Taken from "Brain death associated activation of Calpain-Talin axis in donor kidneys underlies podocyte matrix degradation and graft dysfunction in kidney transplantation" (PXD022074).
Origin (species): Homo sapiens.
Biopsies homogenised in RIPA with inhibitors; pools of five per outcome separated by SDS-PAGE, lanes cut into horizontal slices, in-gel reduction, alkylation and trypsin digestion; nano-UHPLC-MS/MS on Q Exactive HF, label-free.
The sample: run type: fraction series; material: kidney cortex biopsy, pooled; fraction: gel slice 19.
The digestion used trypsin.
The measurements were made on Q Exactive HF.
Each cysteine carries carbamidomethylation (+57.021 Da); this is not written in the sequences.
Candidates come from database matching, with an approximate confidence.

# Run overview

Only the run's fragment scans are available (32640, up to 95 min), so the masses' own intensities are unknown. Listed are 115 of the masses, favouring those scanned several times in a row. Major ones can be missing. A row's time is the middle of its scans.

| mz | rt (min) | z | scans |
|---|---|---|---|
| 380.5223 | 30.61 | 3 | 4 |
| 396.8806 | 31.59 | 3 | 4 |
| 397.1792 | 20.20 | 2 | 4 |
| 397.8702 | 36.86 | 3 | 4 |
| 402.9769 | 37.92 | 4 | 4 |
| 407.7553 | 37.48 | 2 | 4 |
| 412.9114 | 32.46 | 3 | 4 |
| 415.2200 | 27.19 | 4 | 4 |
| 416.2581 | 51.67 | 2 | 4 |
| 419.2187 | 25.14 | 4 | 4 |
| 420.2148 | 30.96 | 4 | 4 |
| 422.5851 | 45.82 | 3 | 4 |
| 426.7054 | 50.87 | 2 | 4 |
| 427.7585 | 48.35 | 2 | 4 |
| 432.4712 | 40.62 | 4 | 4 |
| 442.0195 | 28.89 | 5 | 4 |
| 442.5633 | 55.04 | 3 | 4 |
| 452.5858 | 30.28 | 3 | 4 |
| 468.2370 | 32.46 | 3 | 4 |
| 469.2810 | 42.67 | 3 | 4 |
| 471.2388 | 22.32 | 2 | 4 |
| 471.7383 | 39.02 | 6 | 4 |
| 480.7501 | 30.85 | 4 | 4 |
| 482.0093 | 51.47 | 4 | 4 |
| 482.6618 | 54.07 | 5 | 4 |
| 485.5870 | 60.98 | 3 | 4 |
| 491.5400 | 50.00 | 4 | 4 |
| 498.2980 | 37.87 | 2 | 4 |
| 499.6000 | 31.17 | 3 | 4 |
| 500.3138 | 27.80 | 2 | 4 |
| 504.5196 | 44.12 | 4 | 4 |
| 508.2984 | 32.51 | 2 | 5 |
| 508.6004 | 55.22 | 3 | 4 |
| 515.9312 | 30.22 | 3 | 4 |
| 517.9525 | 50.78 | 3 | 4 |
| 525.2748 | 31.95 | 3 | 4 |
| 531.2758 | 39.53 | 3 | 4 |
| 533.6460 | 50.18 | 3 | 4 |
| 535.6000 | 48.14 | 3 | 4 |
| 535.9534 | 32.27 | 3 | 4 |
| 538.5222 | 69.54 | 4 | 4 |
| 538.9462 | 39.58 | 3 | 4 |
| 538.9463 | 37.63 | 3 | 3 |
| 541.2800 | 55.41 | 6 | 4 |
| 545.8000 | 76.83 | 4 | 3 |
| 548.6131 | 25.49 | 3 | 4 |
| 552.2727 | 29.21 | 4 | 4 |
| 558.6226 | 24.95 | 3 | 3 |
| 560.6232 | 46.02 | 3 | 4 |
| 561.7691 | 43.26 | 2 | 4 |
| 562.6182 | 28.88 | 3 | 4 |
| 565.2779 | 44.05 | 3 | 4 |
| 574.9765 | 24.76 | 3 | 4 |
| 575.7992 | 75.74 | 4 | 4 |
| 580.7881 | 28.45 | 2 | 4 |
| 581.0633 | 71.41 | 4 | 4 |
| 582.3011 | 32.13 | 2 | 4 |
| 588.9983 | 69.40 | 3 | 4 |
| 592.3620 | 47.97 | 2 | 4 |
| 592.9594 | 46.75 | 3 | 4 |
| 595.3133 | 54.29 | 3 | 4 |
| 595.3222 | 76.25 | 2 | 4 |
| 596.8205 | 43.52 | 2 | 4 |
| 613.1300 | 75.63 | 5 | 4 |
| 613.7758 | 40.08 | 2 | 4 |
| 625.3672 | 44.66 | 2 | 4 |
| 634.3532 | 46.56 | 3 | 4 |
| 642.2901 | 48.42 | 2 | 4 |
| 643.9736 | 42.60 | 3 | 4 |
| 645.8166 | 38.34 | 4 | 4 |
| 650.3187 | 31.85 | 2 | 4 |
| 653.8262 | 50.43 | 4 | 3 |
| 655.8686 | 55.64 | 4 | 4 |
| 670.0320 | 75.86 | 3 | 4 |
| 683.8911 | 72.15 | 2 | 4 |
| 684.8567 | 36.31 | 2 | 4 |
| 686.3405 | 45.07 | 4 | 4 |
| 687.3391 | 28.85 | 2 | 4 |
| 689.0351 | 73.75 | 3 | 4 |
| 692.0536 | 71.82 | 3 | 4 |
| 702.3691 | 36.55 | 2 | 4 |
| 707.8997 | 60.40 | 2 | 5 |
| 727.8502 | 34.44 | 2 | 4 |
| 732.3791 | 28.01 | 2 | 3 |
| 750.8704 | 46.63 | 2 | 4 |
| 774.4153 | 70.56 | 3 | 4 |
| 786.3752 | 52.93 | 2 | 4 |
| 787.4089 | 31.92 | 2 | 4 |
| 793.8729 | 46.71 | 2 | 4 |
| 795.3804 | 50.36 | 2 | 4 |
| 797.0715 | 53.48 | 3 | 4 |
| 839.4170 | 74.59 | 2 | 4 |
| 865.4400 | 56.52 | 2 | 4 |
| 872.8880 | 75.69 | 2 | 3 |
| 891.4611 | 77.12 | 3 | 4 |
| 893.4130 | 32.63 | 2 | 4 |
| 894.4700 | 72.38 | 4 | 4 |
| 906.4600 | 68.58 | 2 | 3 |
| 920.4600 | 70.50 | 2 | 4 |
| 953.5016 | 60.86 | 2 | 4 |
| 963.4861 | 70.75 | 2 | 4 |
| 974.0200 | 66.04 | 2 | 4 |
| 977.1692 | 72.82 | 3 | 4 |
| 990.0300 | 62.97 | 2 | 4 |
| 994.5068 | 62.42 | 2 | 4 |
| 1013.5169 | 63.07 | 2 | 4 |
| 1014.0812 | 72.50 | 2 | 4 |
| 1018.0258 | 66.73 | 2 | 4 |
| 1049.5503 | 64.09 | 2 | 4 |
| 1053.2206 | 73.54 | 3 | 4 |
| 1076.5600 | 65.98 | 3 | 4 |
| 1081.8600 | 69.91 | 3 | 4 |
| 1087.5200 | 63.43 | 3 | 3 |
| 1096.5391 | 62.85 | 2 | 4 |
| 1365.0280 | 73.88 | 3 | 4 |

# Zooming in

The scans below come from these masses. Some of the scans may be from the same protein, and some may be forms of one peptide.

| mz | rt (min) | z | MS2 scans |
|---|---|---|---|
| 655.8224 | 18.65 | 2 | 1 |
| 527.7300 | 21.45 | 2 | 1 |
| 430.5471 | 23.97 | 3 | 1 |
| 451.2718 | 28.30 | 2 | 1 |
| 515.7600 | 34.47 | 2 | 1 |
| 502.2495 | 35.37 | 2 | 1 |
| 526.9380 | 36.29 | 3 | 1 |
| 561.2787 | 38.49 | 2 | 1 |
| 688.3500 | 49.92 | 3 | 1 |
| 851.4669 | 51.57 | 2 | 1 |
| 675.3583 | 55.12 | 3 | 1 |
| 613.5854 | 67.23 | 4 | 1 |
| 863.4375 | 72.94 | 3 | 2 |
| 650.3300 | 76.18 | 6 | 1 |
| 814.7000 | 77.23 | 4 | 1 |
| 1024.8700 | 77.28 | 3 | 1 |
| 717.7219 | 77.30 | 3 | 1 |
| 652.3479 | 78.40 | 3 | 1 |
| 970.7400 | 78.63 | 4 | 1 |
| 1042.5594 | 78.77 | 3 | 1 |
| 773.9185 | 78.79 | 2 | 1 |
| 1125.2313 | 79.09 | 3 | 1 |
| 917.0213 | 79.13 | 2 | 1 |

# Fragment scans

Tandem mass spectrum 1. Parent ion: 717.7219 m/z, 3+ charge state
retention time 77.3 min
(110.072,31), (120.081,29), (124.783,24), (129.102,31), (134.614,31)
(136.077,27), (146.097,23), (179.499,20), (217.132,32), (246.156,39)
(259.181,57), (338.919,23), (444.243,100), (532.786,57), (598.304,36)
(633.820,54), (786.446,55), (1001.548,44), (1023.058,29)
Proposed sequence: (+26.02)-LFNVDRHVGMAVAGLLADAR, very low
Fragment annotation: 246.156 -> y2, 786.446 -> y8, 532.786 -> b9^2, 598.304 -> b10^2, 633.820 -> b11^2, 259.181 -> a2, 110.072 -> imm. H, 120.081 -> imm. F

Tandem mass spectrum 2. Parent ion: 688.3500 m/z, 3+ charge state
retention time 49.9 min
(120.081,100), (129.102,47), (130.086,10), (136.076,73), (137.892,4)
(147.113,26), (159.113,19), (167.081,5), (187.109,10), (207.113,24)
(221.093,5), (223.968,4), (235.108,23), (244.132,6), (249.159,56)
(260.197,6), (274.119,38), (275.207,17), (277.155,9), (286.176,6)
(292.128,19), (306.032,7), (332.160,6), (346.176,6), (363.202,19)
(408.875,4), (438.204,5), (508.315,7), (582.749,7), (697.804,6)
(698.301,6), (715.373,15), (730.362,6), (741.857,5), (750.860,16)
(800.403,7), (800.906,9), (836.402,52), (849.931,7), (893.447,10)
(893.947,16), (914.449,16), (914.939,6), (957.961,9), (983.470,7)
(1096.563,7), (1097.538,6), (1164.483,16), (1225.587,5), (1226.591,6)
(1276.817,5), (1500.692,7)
Proposed sequence: LYSVVFQEICNRYDKK as its M+1 isotope, very high
Fragment annotation: 147.113 -> y1, 275.207 -> y2, 983.470 -> y7, 1096.563 -> y8, 1225.587 -> y9, 750.860 -> y11^2, 800.403 -> y12^2, 849.931 -> y13^2, 893.447 -> y14^2, 277.155 -> b2, 129.102 -> y1-H2O, 130.086 -> y1-NH3, 187.109 -> y3-NH3^2, 741.857 -> y11-H2O^2, 346.176 -> b3-H2O, 249.159 -> a2, 274.119 -> internal-IC, 286.176 -> internal-SVV, 120.081 -> imm. F, 136.076 -> imm. Y, 800.906 -> y12^2 13C, 893.947 -> y14^2 13C, 1226.591 -> y9 13C

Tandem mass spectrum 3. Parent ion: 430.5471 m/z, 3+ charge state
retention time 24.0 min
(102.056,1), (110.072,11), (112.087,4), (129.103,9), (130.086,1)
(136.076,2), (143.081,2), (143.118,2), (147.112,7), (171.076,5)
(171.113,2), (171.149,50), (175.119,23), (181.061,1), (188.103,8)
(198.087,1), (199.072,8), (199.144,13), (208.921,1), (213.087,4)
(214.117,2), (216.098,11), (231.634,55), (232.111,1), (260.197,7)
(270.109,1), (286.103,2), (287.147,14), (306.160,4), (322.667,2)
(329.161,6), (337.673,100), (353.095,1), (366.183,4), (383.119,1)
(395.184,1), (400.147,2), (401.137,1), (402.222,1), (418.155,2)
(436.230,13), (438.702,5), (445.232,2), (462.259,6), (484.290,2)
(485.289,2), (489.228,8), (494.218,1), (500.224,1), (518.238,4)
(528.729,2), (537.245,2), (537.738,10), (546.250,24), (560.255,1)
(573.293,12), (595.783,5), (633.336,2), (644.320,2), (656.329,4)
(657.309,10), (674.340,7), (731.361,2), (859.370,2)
Proposed sequence: VVNTSDPDMRR, very high
Fragment annotation: 175.119 -> y1, 462.259 -> y3, 231.634 -> y3^2, 674.340 -> y5, 337.673 -> y5^2, 395.184 -> y6^2, 438.702 -> y7^2, 489.228 -> y8^2, 546.250 -> y9^2, 595.783 -> y10^2, 199.144 -> b2, 445.232 -> y3-NH3, 560.255 -> y4-NH3, 656.329 -> y5-H2O, 657.309 -> y5-NH3, 329.161 -> y5-NH3^2, 859.370 -> y7-NH3, 537.245 -> y9-H2O^2, 537.738 -> y9-NH3^2, 171.149 -> a2, 188.103 -> internal-NT-CO, 198.087 -> internal-NT-H2O, 213.087 -> internal-DP, 214.117 -> internal-VN, 216.098 -> internal-NT, 418.155 -> internal-NTSD, 112.087 -> imm. R-NH3

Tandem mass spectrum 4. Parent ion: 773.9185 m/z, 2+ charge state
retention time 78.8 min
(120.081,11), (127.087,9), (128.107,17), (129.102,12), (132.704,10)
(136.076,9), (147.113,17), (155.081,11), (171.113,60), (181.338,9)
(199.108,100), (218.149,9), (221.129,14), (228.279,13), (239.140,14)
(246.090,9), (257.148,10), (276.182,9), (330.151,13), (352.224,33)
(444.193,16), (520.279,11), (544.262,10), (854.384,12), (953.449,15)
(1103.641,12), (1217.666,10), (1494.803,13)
Proposed sequence: (+26.02)-TAMNVNDLFLAIAK, low
Fragment annotation: 147.113 -> y1, 218.149 -> y2, 1103.641 -> y10, 1217.666 -> y11, 199.108 -> b2, 330.151 -> b3, 444.193 -> b4, 129.102 -> y1-H2O, 171.113 -> a2, 246.090 -> internal-MN, 120.081 -> imm. F

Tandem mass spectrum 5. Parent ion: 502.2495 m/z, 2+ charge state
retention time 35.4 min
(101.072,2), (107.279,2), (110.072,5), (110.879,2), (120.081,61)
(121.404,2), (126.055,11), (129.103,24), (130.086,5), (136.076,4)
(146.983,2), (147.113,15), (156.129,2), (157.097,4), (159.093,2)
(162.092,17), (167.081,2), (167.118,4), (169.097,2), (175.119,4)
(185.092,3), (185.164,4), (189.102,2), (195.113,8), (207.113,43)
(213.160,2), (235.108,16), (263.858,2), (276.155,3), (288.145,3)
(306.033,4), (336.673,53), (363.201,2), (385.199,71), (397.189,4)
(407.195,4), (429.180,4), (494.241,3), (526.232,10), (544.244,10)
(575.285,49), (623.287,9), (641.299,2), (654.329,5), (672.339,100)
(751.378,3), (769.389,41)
Proposed sequence: FSPPPAMEK, very high
Fragment annotation: 147.113 -> y1, 276.155 -> y2, 407.195 -> y3, 575.285 -> y5, 288.145 -> y5^2, 672.339 -> y6, 336.673 -> y6^2, 769.389 -> y7, 385.199 -> y7^2, 235.108 -> b2, 129.103 -> y1-H2O, 130.086 -> y1-NH3, 654.329 -> y6-H2O, 751.378 -> y7-H2O, 207.113 -> a2, 157.097 -> internal-SP-CO, 167.081 -> internal-SP-H2O, 167.118 -> internal-PP-CO, 169.097 -> internal-PA, 185.092 -> internal-SP, 195.113 -> internal-PP, 363.201 -> internal-PPPA, 397.189 -> internal-PPAM, 429.180 -> internal-PAME, 494.241 -> internal-PPPAM, 526.232 -> internal-PPAME, 623.287 -> internal-PPPAME, 120.081 -> imm. F

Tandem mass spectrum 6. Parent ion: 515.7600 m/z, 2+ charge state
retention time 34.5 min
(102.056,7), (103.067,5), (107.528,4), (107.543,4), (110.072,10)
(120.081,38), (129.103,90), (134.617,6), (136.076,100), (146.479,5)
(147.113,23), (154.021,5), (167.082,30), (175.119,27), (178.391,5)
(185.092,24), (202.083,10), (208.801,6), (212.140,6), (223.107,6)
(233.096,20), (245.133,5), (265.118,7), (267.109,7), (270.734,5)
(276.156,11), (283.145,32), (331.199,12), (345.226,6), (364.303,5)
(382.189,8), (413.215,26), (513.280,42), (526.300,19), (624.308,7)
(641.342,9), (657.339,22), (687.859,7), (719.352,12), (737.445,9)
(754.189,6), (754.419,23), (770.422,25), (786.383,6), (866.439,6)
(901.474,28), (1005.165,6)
Proposed sequence: EMLMLHEK, high
Fragment annotation: 147.113 -> y1, 276.156 -> y2, 413.215 -> y3, 526.300 -> y4, 657.339 -> y5, 770.422 -> y6, 901.474 -> y7, 129.103 -> y1-H2O, 102.056 -> a1, 233.096 -> a2, 382.189 -> internal-MLH, 110.072 -> imm. H

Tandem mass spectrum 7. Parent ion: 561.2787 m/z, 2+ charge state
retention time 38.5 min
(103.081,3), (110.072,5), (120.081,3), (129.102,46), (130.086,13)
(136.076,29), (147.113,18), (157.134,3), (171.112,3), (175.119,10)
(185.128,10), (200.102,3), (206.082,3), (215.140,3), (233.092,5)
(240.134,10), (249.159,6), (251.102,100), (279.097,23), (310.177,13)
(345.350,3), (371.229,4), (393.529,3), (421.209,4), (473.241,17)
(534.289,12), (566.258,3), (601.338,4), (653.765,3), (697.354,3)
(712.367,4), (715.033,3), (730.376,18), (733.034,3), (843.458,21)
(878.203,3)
Proposed sequence: DYLEKYYK, very high
Fragment annotation: 147.113 -> y1, 310.177 -> y2, 473.241 -> y3, 601.338 -> y4, 730.376 -> y5, 843.458 -> y6, 279.097 -> b2, 129.102 -> y1-H2O, 130.086 -> y1-NH3, 712.367 -> y5-H2O, 251.102 -> a2, 371.229 -> internal-LEK, 421.209 -> internal-EKY, 136.076 -> imm. Y

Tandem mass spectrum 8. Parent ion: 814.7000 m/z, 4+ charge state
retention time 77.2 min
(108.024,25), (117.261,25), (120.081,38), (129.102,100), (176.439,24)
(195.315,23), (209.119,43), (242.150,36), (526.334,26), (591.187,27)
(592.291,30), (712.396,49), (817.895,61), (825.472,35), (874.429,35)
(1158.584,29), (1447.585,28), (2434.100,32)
Proposed sequence: KALEAAQIIIDVLQLPMSKEELVEESQTK as its M+2 isotope, high
Fragment annotation: 592.291 -> y5, 817.895 -> y14^2, 874.429 -> y15^2, 1158.584 -> y20^2, 712.396 -> b7, 825.472 -> b8, 526.334 -> b10^2, 129.102 -> y1-H2O

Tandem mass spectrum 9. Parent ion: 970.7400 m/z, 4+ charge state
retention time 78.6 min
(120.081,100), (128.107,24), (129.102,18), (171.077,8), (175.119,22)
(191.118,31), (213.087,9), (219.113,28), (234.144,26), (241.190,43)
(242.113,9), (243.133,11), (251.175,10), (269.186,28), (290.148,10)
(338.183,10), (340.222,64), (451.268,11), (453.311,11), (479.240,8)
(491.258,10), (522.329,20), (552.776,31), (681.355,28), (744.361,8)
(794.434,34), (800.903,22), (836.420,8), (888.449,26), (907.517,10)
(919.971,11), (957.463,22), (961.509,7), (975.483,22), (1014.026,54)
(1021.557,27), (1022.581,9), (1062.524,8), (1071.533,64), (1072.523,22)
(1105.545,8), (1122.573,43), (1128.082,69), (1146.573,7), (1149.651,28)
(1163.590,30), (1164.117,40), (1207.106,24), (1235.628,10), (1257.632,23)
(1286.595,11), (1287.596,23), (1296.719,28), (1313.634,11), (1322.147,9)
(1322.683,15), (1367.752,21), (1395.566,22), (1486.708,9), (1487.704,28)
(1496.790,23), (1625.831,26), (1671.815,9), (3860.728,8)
Proposed sequence: AFAEKNNLSFIETSALDSTNVEEAFKNILTEIYR as its M+2 isotope, very high
Fragment annotation: 175.119 -> y1, 338.183 -> y2, 451.268 -> y3, 681.355 -> y5, 794.434 -> y6, 907.517 -> y7, 1021.557 -> y8, 1149.651 -> y9, 1296.719 -> y10, 1367.752 -> y11, 1496.790 -> y12, 1625.831 -> y13, 919.971 -> y15^2, 1014.026 -> y17^2, 1071.533 -> y18^2, 1128.082 -> y19^2, 1163.590 -> y20^2, 1207.106 -> y21^2, 1257.632 -> y22^2, 1322.147 -> y23^2, 219.113 -> b2, 290.148 -> b3, 888.449 -> b8, 975.483 -> b9, 1235.628 -> b11, 961.509 -> y16-H2O^2, 1062.524 -> y18-H2O^2, 1313.634 -> y23-NH3^2, 957.463 -> b9-H2O, 479.240 -> b9-H2O^2, 552.776 -> b10-H2O^2, 191.118 -> a2, 243.133 -> internal-IE, 120.081 -> imm. F

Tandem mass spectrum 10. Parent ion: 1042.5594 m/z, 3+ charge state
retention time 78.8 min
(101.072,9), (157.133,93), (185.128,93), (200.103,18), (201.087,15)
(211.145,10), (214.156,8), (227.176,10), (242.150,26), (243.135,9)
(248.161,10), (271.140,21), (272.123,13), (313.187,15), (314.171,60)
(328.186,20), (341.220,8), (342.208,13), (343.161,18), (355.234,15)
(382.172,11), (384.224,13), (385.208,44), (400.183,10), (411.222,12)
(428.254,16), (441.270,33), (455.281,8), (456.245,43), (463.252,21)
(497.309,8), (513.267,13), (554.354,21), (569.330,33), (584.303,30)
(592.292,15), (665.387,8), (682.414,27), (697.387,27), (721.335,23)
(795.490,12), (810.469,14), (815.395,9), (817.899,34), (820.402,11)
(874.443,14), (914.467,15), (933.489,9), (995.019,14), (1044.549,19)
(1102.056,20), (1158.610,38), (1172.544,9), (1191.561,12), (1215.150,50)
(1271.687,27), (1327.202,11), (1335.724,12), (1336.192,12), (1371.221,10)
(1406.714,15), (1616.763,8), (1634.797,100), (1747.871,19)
Proposed sequence: ALEAAQIIIDVLQLPMSKEELVEESQTK, very high
Fragment annotation: 248.161 -> y2, 463.252 -> y4, 592.292 -> y5, 721.335 -> y6, 820.402 -> y7, 933.489 -> y8, 1191.561 -> y10, 1406.714 -> y12, 1634.797 -> y14, 817.899 -> y14^2, 1747.871 -> y15, 874.443 -> y15^2, 995.019 -> y17^2, 1044.549 -> y18^2, 1102.056 -> y19^2, 1158.610 -> y20^2, 1215.150 -> y21^2, 1271.687 -> y22^2, 1335.724 -> y23^2, 1371.221 -> y24^2, 185.128 -> b2, 314.171 -> b3, 385.208 -> b4, 456.245 -> b5, 584.303 -> b6, 697.387 -> b7, 810.469 -> b8, 1616.763 -> y14-H2O, 1327.202 -> y23-NH3^2, 157.133 -> a2, 428.254 -> a5, 200.103 -> internal-AQ, 201.087 -> internal-EA, 211.145 -> internal-LP, 214.156 -> internal-QI-CO, 227.176 -> internal-II, 242.150 -> internal-QI, 243.135 -> internal-LE, 271.140 -> internal-AAQ, 272.123 -> internal-EAA, 313.187 -> internal-AQI, 328.186 -> internal-IDV, 341.220 -> internal-VLQ, 355.234 -> internal-QII, 384.224 -> internal-AAQI, 400.183 -> internal-EAAQ, 441.270 -> internal-IIDV, 101.072 -> imm. Q

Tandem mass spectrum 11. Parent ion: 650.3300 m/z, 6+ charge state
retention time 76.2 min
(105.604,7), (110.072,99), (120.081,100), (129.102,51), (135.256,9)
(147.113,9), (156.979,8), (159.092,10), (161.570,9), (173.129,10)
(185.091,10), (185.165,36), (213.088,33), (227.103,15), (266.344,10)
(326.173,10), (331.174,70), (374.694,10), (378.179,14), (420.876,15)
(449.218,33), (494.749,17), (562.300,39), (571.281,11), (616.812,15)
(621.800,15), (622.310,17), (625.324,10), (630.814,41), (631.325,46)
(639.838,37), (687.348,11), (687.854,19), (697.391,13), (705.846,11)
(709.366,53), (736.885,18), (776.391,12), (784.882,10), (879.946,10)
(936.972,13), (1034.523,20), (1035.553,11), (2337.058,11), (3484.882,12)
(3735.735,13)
Proposed sequence: HKEFFSLFSHIVLGDDPEVQHGKPDPDIFLACAK as its M+3 isotope, high
Fragment annotation: 147.113 -> y1, 378.179 -> y3, 449.218 -> y4, 562.300 -> y5, 709.366 -> y6, 1034.523 -> y9, 687.854 -> y12^2, 630.814 -> b10^2, 420.876 -> b10^3, 687.348 -> b11^2, 736.885 -> b12^2, 936.972 -> b16^2, 129.102 -> y1-H2O, 776.391 -> y14-NH3^2, 621.800 -> b10-H2O^2, 185.091 -> internal-DP-CO, 213.088 -> internal-DP, 227.103 -> internal-PE, 326.173 -> internal-PEV, 110.072 -> imm. H, 120.081 -> imm. F

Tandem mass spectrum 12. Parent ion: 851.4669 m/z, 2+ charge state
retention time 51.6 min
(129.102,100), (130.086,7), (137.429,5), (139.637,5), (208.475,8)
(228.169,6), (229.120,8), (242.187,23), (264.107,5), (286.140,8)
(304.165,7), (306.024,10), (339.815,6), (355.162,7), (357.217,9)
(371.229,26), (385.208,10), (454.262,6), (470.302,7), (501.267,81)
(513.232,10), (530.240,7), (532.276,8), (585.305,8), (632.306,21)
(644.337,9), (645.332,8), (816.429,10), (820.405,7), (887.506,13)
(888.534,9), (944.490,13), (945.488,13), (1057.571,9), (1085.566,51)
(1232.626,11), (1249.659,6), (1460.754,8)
Proposed sequence: LKEVFPTAALMPGAEK, high
Fragment annotation: 501.267 -> y5, 632.306 -> y6, 816.429 -> y8, 1085.566 -> y11, 1232.626 -> y12, 1460.754 -> y14, 242.187 -> b2, 371.229 -> b3, 470.302 -> b4, 129.102 -> y1-H2O, 130.086 -> y1-NH3, 229.120 -> internal-EV, 355.162 -> internal-PGAE, 585.305 -> internal-PTAALM

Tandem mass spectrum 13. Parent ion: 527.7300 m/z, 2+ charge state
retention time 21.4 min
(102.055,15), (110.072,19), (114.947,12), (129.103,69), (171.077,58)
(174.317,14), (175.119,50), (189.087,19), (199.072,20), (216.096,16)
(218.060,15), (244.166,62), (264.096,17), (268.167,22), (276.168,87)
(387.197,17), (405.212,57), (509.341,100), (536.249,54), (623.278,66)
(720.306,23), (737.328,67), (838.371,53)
Proposed sequence: ESTNSMETR, very high
Fragment annotation: 175.119 -> y1, 276.168 -> y2, 405.212 -> y3, 536.249 -> y4, 623.278 -> y5, 737.328 -> y6, 838.371 -> y7, 387.197 -> y3-H2O, 720.306 -> y6-NH3, 199.072 -> b2-H2O, 102.055 -> a1, 189.087 -> a2, 216.096 -> internal-TN

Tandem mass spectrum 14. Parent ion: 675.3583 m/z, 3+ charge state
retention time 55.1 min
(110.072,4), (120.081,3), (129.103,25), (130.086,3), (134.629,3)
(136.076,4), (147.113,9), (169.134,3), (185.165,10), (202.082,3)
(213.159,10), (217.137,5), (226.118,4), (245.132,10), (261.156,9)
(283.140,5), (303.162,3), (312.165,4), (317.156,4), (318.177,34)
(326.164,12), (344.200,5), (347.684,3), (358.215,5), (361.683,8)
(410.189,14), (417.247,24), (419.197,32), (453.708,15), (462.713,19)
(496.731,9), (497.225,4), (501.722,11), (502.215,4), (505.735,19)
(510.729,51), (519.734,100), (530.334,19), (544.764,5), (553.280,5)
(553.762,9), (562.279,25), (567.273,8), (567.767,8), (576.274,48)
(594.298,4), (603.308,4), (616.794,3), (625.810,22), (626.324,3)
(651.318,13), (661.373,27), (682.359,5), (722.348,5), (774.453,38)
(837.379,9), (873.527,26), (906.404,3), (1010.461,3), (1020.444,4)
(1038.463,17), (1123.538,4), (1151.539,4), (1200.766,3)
Proposed sequence: ELRDHADSNIVIMLVGNK, very high
Fragment annotation: 147.113 -> y1, 261.156 -> y2, 318.177 -> y3, 417.247 -> y4, 530.334 -> y5, 661.373 -> y6, 774.453 -> y7, 873.527 -> y8, 651.318 -> b5, 326.164 -> b5^2, 722.348 -> b6, 361.683 -> b6^2, 837.379 -> b7, 419.197 -> b7^2, 462.713 -> b8^2, 1038.463 -> b9, 519.734 -> b9^2, 1151.539 -> b10, 576.274 -> b10^2, 625.810 -> b11^2, 682.359 -> b12^2, 129.103 -> y1-H2O, 130.086 -> y1-NH3, 317.156 -> b5-H2O^2, 410.189 -> b7-H2O^2, 906.404 -> b8-H2O, 453.708 -> b8-H2O^2, 1020.444 -> b9-H2O, 510.729 -> b9-H2O^2, 567.273 -> b10-H2O^2, 567.767 -> b10-NH3^2, 616.794 -> b11-H2O^2, 1010.461 -> a9, 185.165 -> internal-IV-CO, 202.082 -> internal-SN, 213.159 -> internal-IV, 217.137 -> internal-IM-CO, 245.132 -> internal-IM, 344.200 -> internal-VIM, 358.215 -> internal-IML, 110.072 -> imm. H

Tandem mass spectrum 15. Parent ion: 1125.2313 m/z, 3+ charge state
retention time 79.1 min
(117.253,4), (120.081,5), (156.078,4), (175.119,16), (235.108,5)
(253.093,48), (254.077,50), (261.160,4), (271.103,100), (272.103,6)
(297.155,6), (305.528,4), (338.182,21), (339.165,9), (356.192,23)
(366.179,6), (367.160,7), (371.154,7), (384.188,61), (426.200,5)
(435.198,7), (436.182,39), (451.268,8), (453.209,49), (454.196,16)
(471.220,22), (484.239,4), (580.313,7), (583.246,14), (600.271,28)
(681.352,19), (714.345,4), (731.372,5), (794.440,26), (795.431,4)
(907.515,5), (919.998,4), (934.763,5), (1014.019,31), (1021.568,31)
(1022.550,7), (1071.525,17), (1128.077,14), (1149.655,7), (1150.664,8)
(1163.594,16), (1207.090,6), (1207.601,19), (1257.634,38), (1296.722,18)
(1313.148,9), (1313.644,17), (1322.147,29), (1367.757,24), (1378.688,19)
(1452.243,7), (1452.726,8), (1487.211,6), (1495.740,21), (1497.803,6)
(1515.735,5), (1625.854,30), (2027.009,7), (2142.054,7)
Proposed sequence: (+42.01)-NNLSFIETSALDSTNVEEAFKNILTEIYR, high
Fragment annotation: 175.119 -> y1, 338.182 -> y2, 451.268 -> y3, 580.313 -> y4, 681.352 -> y5, 794.440 -> y6, 907.515 -> y7, 1021.568 -> y8, 1149.655 -> y9, 1296.722 -> y10, 1367.757 -> y11, 1625.854 -> y13, 919.998 -> y15^2, 2027.009 -> y17, 1014.019 -> y17^2, 2142.054 -> y18, 1071.525 -> y18^2, 1128.077 -> y19^2, 1163.594 -> y20^2, 1257.634 -> y22^2, 1322.147 -> y23^2, 1378.688 -> y24^2, 1452.243 -> y25^2, 1495.740 -> y26^2, 271.103 -> b2, 384.188 -> b3, 471.220 -> b4, 731.372 -> b6, 1313.148 -> y23-H2O^2, 1313.644 -> y23-NH3^2, 1487.211 -> y26-NH3^2, 253.093 -> b2-H2O, 254.077 -> b2-NH3, 366.179 -> b3-H2O, 367.160 -> b3-NH3, 453.209 -> b4-H2O, 454.196 -> b4-NH3, 600.271 -> b5-H2O, 714.345 -> b6-NH3, 356.192 -> a3, 235.108 -> internal-SF, 261.160 -> internal-FI, 120.081 -> imm. F, 1150.664 -> y9 13C

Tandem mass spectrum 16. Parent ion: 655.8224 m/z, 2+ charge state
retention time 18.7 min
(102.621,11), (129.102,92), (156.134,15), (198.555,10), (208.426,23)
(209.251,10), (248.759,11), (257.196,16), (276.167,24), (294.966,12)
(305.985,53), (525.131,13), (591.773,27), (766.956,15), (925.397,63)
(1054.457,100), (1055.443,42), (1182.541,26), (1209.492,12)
Proposed sequence: KKESTNSMETR, high
Fragment annotation: 276.167 -> y2, 925.397 -> y8, 1054.457 -> y9, 1182.541 -> y10, 591.773 -> y10^2, 257.196 -> b2

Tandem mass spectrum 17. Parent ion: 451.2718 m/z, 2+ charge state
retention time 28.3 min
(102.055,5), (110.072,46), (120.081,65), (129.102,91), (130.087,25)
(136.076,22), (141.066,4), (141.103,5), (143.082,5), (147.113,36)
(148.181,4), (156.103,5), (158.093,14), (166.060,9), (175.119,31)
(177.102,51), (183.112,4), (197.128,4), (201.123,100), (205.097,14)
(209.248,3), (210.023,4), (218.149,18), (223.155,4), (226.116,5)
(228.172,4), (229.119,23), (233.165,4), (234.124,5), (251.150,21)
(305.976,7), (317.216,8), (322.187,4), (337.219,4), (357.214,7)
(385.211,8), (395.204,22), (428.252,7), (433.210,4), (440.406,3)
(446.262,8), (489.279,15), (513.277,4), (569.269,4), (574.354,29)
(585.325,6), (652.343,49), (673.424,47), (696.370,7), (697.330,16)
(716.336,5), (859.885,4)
Proposed sequence: DIVKEVAK, very high
Fragment annotation: 147.113 -> y1, 218.149 -> y2, 317.216 -> y3, 446.262 -> y4, 574.354 -> y5, 673.424 -> y6, 337.219 -> y6^2, 229.119 -> b2, 585.325 -> b5, 129.102 -> y1-H2O, 130.087 -> y1-NH3, 428.252 -> y4-H2O, 201.123 -> a2, 357.214 -> internal-VKE, 102.055 -> imm. E

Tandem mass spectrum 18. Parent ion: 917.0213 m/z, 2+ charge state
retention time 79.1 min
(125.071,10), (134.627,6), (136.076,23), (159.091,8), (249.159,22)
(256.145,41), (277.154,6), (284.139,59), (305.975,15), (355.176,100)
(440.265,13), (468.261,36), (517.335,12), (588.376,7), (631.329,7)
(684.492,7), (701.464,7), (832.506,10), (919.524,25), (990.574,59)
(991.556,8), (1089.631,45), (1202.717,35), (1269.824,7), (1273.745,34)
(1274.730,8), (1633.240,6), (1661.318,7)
Proposed sequence: YLPWALVASMLAGSLLK, very high
Fragment annotation: 517.335 -> y5, 588.376 -> y6, 701.464 -> y7, 832.506 -> y8, 919.524 -> y9, 990.574 -> y10, 1089.631 -> y11, 1202.717 -> y12, 1273.745 -> y13, 277.154 -> b2, 631.329 -> b5, 249.159 -> a2, 256.145 -> internal-PW-CO, 284.139 -> internal-PW, 355.176 -> internal-PWA, 468.261 -> internal-LPWA, 136.076 -> imm. Y, 159.091 -> imm. W

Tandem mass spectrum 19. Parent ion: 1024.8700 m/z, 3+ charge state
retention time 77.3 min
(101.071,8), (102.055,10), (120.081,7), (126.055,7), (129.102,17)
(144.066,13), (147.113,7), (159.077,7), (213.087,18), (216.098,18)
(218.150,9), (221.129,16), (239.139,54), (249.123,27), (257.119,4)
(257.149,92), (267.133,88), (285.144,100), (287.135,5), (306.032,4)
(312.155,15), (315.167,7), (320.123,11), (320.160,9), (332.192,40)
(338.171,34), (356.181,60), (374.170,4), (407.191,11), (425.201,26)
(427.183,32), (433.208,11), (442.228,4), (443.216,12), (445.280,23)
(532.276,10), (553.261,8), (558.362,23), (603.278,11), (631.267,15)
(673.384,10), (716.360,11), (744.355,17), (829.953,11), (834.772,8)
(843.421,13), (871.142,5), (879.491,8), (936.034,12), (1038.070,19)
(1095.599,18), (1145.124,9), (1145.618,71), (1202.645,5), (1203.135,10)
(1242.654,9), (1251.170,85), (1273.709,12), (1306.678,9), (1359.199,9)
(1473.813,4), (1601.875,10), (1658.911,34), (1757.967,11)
Proposed sequence: no peptide assigned

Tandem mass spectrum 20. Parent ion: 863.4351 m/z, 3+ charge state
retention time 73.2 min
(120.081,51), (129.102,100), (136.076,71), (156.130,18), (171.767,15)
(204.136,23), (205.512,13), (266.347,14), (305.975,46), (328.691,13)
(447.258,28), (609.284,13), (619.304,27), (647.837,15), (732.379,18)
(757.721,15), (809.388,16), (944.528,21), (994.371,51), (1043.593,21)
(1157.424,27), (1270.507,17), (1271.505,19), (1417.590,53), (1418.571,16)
Proposed sequence: (+42.01)-GTRDDEYDYLFKVVLIGDSGVGK, high
Fragment annotation: 204.136 -> y2, 447.258 -> y5, 619.304 -> y7, 732.379 -> y8, 944.528 -> y10, 1043.593 -> y11, 994.371 -> b8, 1157.424 -> b9, 1270.507 -> b10, 1417.590 -> b11, 129.102 -> y1-H2O, 120.081 -> imm. F, 136.076 -> imm. Y, 1271.505 -> b10 13C

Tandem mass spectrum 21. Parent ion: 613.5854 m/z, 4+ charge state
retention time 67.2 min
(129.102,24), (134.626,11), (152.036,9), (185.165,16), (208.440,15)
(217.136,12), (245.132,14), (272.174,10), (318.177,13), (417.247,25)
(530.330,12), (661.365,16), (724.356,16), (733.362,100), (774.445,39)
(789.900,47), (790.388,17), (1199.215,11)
Against scan 14, this peptide measures about 427.26 Da heavier. Shared peaks include that scan's y3, y4, y5, y6 and y7. Shifted by that mass, divided by the ion's charge: scan 14's b9^2 to 733.362 (b12^2 here), b10^2 to 789.900 (b13^2 here).
Proposed sequence: WLKELRDHADSNIVIMLVGNK, high
Fragment annotation: 318.177 -> y3, 417.247 -> y4, 530.330 -> y5, 661.365 -> y6, 774.445 -> y7, 733.362 -> b12^2, 789.900 -> b13^2, 129.102 -> y1-H2O, 724.356 -> b12-H2O^2, 272.174 -> a2, 217.136 -> internal-IM-CO, 245.132 -> internal-IM

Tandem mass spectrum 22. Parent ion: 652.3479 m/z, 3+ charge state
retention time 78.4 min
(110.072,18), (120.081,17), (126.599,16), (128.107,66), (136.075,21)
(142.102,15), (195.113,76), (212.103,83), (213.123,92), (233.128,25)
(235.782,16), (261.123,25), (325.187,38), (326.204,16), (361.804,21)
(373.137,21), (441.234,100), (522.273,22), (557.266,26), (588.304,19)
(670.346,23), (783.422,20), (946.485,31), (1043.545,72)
Proposed sequence: (+42.01)-LGLDFPNLPYLIDGTHK, high
Fragment annotation: 557.266 -> y5, 670.346 -> y6, 783.422 -> y7, 946.485 -> y8, 1043.545 -> y9, 522.273 -> y9^2, 213.123 -> b2, 326.204 -> b3, 441.234 -> b4, 588.304 -> b5, 195.113 -> b2-H2O, 128.107 -> a1, 212.103 -> internal-PN, 233.128 -> internal-PY-CO, 261.123 -> internal-PY, 325.187 -> internal-PNL, 110.072 -> imm. H, 120.081 -> imm. F, 136.075 -> imm. Y

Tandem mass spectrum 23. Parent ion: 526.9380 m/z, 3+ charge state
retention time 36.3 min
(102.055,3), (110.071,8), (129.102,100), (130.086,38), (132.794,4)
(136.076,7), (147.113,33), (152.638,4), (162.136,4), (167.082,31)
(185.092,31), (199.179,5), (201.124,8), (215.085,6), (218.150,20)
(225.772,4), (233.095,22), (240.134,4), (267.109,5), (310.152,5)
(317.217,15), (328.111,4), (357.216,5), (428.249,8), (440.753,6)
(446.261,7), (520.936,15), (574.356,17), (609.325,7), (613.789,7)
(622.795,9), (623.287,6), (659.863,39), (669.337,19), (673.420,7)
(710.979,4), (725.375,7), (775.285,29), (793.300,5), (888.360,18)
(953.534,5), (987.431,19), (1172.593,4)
Relative to scan 17, this peptide measures about 677.26 Da heavier. The peaks in common include that scan's y1, y2, y3, y4, y5 and y6.
Proposed sequence: EMTCRDIVKEVAK, very high
Fragment annotation: 147.113 -> y1, 218.150 -> y2, 317.217 -> y3, 446.261 -> y4, 574.356 -> y5, 673.420 -> y6, 659.863 -> y11^2, 725.375 -> y12^2, 793.300 -> b6, 129.102 -> y1-H2O, 130.086 -> y1-NH3, 201.124 -> y2-NH3, 428.249 -> y4-H2O, 775.285 -> b6-H2O, 888.360 -> b7-H2O, 987.431 -> b8-H2O, 622.795 -> b10-H2O^2, 623.287 -> b10-NH3^2, 102.055 -> a1, 233.095 -> a2, 520.936 -> prec-H2O^3, 357.216 -> internal-VKE

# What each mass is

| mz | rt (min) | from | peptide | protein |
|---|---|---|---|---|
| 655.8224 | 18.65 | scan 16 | KKESTNSMETR | VBP1 |
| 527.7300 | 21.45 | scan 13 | ESTNSMETR | VBP1 |
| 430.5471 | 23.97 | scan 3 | VVNTSDPDMRR | EMC7 |
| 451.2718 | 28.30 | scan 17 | DIVKEVAK | PSMA3 |
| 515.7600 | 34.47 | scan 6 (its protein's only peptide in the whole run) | EMLMLHEK | BLOC1S6 (rests on one peptide) |
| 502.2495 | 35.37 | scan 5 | FSPPPAMEK | PUDP |
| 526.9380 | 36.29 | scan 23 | EMTCRDIVKEVAK | PSMA3 |
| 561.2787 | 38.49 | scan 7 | DYLEKYYK | NNMT |
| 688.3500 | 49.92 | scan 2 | LYSVVFQEICNRYDKK as its M+1 isotope | PUDP |
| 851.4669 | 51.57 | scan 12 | LKEVFPTAALMPGAEK | PUDP |
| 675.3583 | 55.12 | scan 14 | ELRDHADSNIVIMLVGNK | RAB11B (or a close relative) |
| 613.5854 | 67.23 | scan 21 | WLKELRDHADSNIVIMLVGNK | RAB11B (or a close relative) |
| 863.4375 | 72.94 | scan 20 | (+42.01)-GTRDDEYDYLFKVVLIGDSGVGK | RAB11B (or a close relative) |
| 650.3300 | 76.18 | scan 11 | HKEFFSLFSHIVLGDDPEVQHGKPDPDIFLACAK as its M+3 isotope | PUDP |
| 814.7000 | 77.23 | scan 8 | KALEAAQIIIDVLQLPMSKEELVEESQTK as its M+2 isotope | PUDP |
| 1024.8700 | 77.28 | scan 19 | unassigned | - |
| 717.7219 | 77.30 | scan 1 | (+26.02)-LFNVDRHVGMAVAGLLADAR (only a guess) | PSMA3, if the peptide is right |
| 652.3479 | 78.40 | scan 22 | (+42.01)-LGLDFPNLPYLIDGTHK | GSTM2 |
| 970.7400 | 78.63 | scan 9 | AFAEKNNLSFIETSALDSTNVEEAFKNILTEIYR as its M+2 isotope | RAB11B |
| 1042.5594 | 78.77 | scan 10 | ALEAAQIIIDVLQLPMSKEELVEESQTK | PUDP |
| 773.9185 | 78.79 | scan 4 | (+26.02)-TAMNVNDLFLAIAK (only a guess) | RAB5B, if the peptide is right |
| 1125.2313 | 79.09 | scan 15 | (+42.01)-NNLSFIETSALDSTNVEEAFKNILTEIYR | RAB11B |
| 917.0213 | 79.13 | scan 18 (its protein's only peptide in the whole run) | YLPWALVASMLAGSLLK | FITM2 (rests on one peptide) |

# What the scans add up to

- Scans 2, 5, 8, 10, 11 and 12: 6 peptides of Pseudouridine-5'-phosphatase (PUDP, Q08623). These scans cover residues 25-40, 53-97, 127-160 and 162-170 of its 228 residues.
- Scans 9, 14, 15, 20 and 21: 5 peptides of Ras-related protein Rab-11B (RAB11B, Q15907). These scans cover residues 2-24, 105-125 and 141-174 of its 218 residues. 3 of the peptides could also come from a close relative.
- Scans 13 and 16: 2 peptides of Prefoldin subunit 3 (VBP1, P61758). These scans cover residues 94-104 of its 197 residues.
- Scans 17 and 23: 2 peptides of Proteasome subunit alpha type-3 (PSMA3, P25788). These scans cover residues 184-196 of its 255 residues. Scan 1 may belong here too.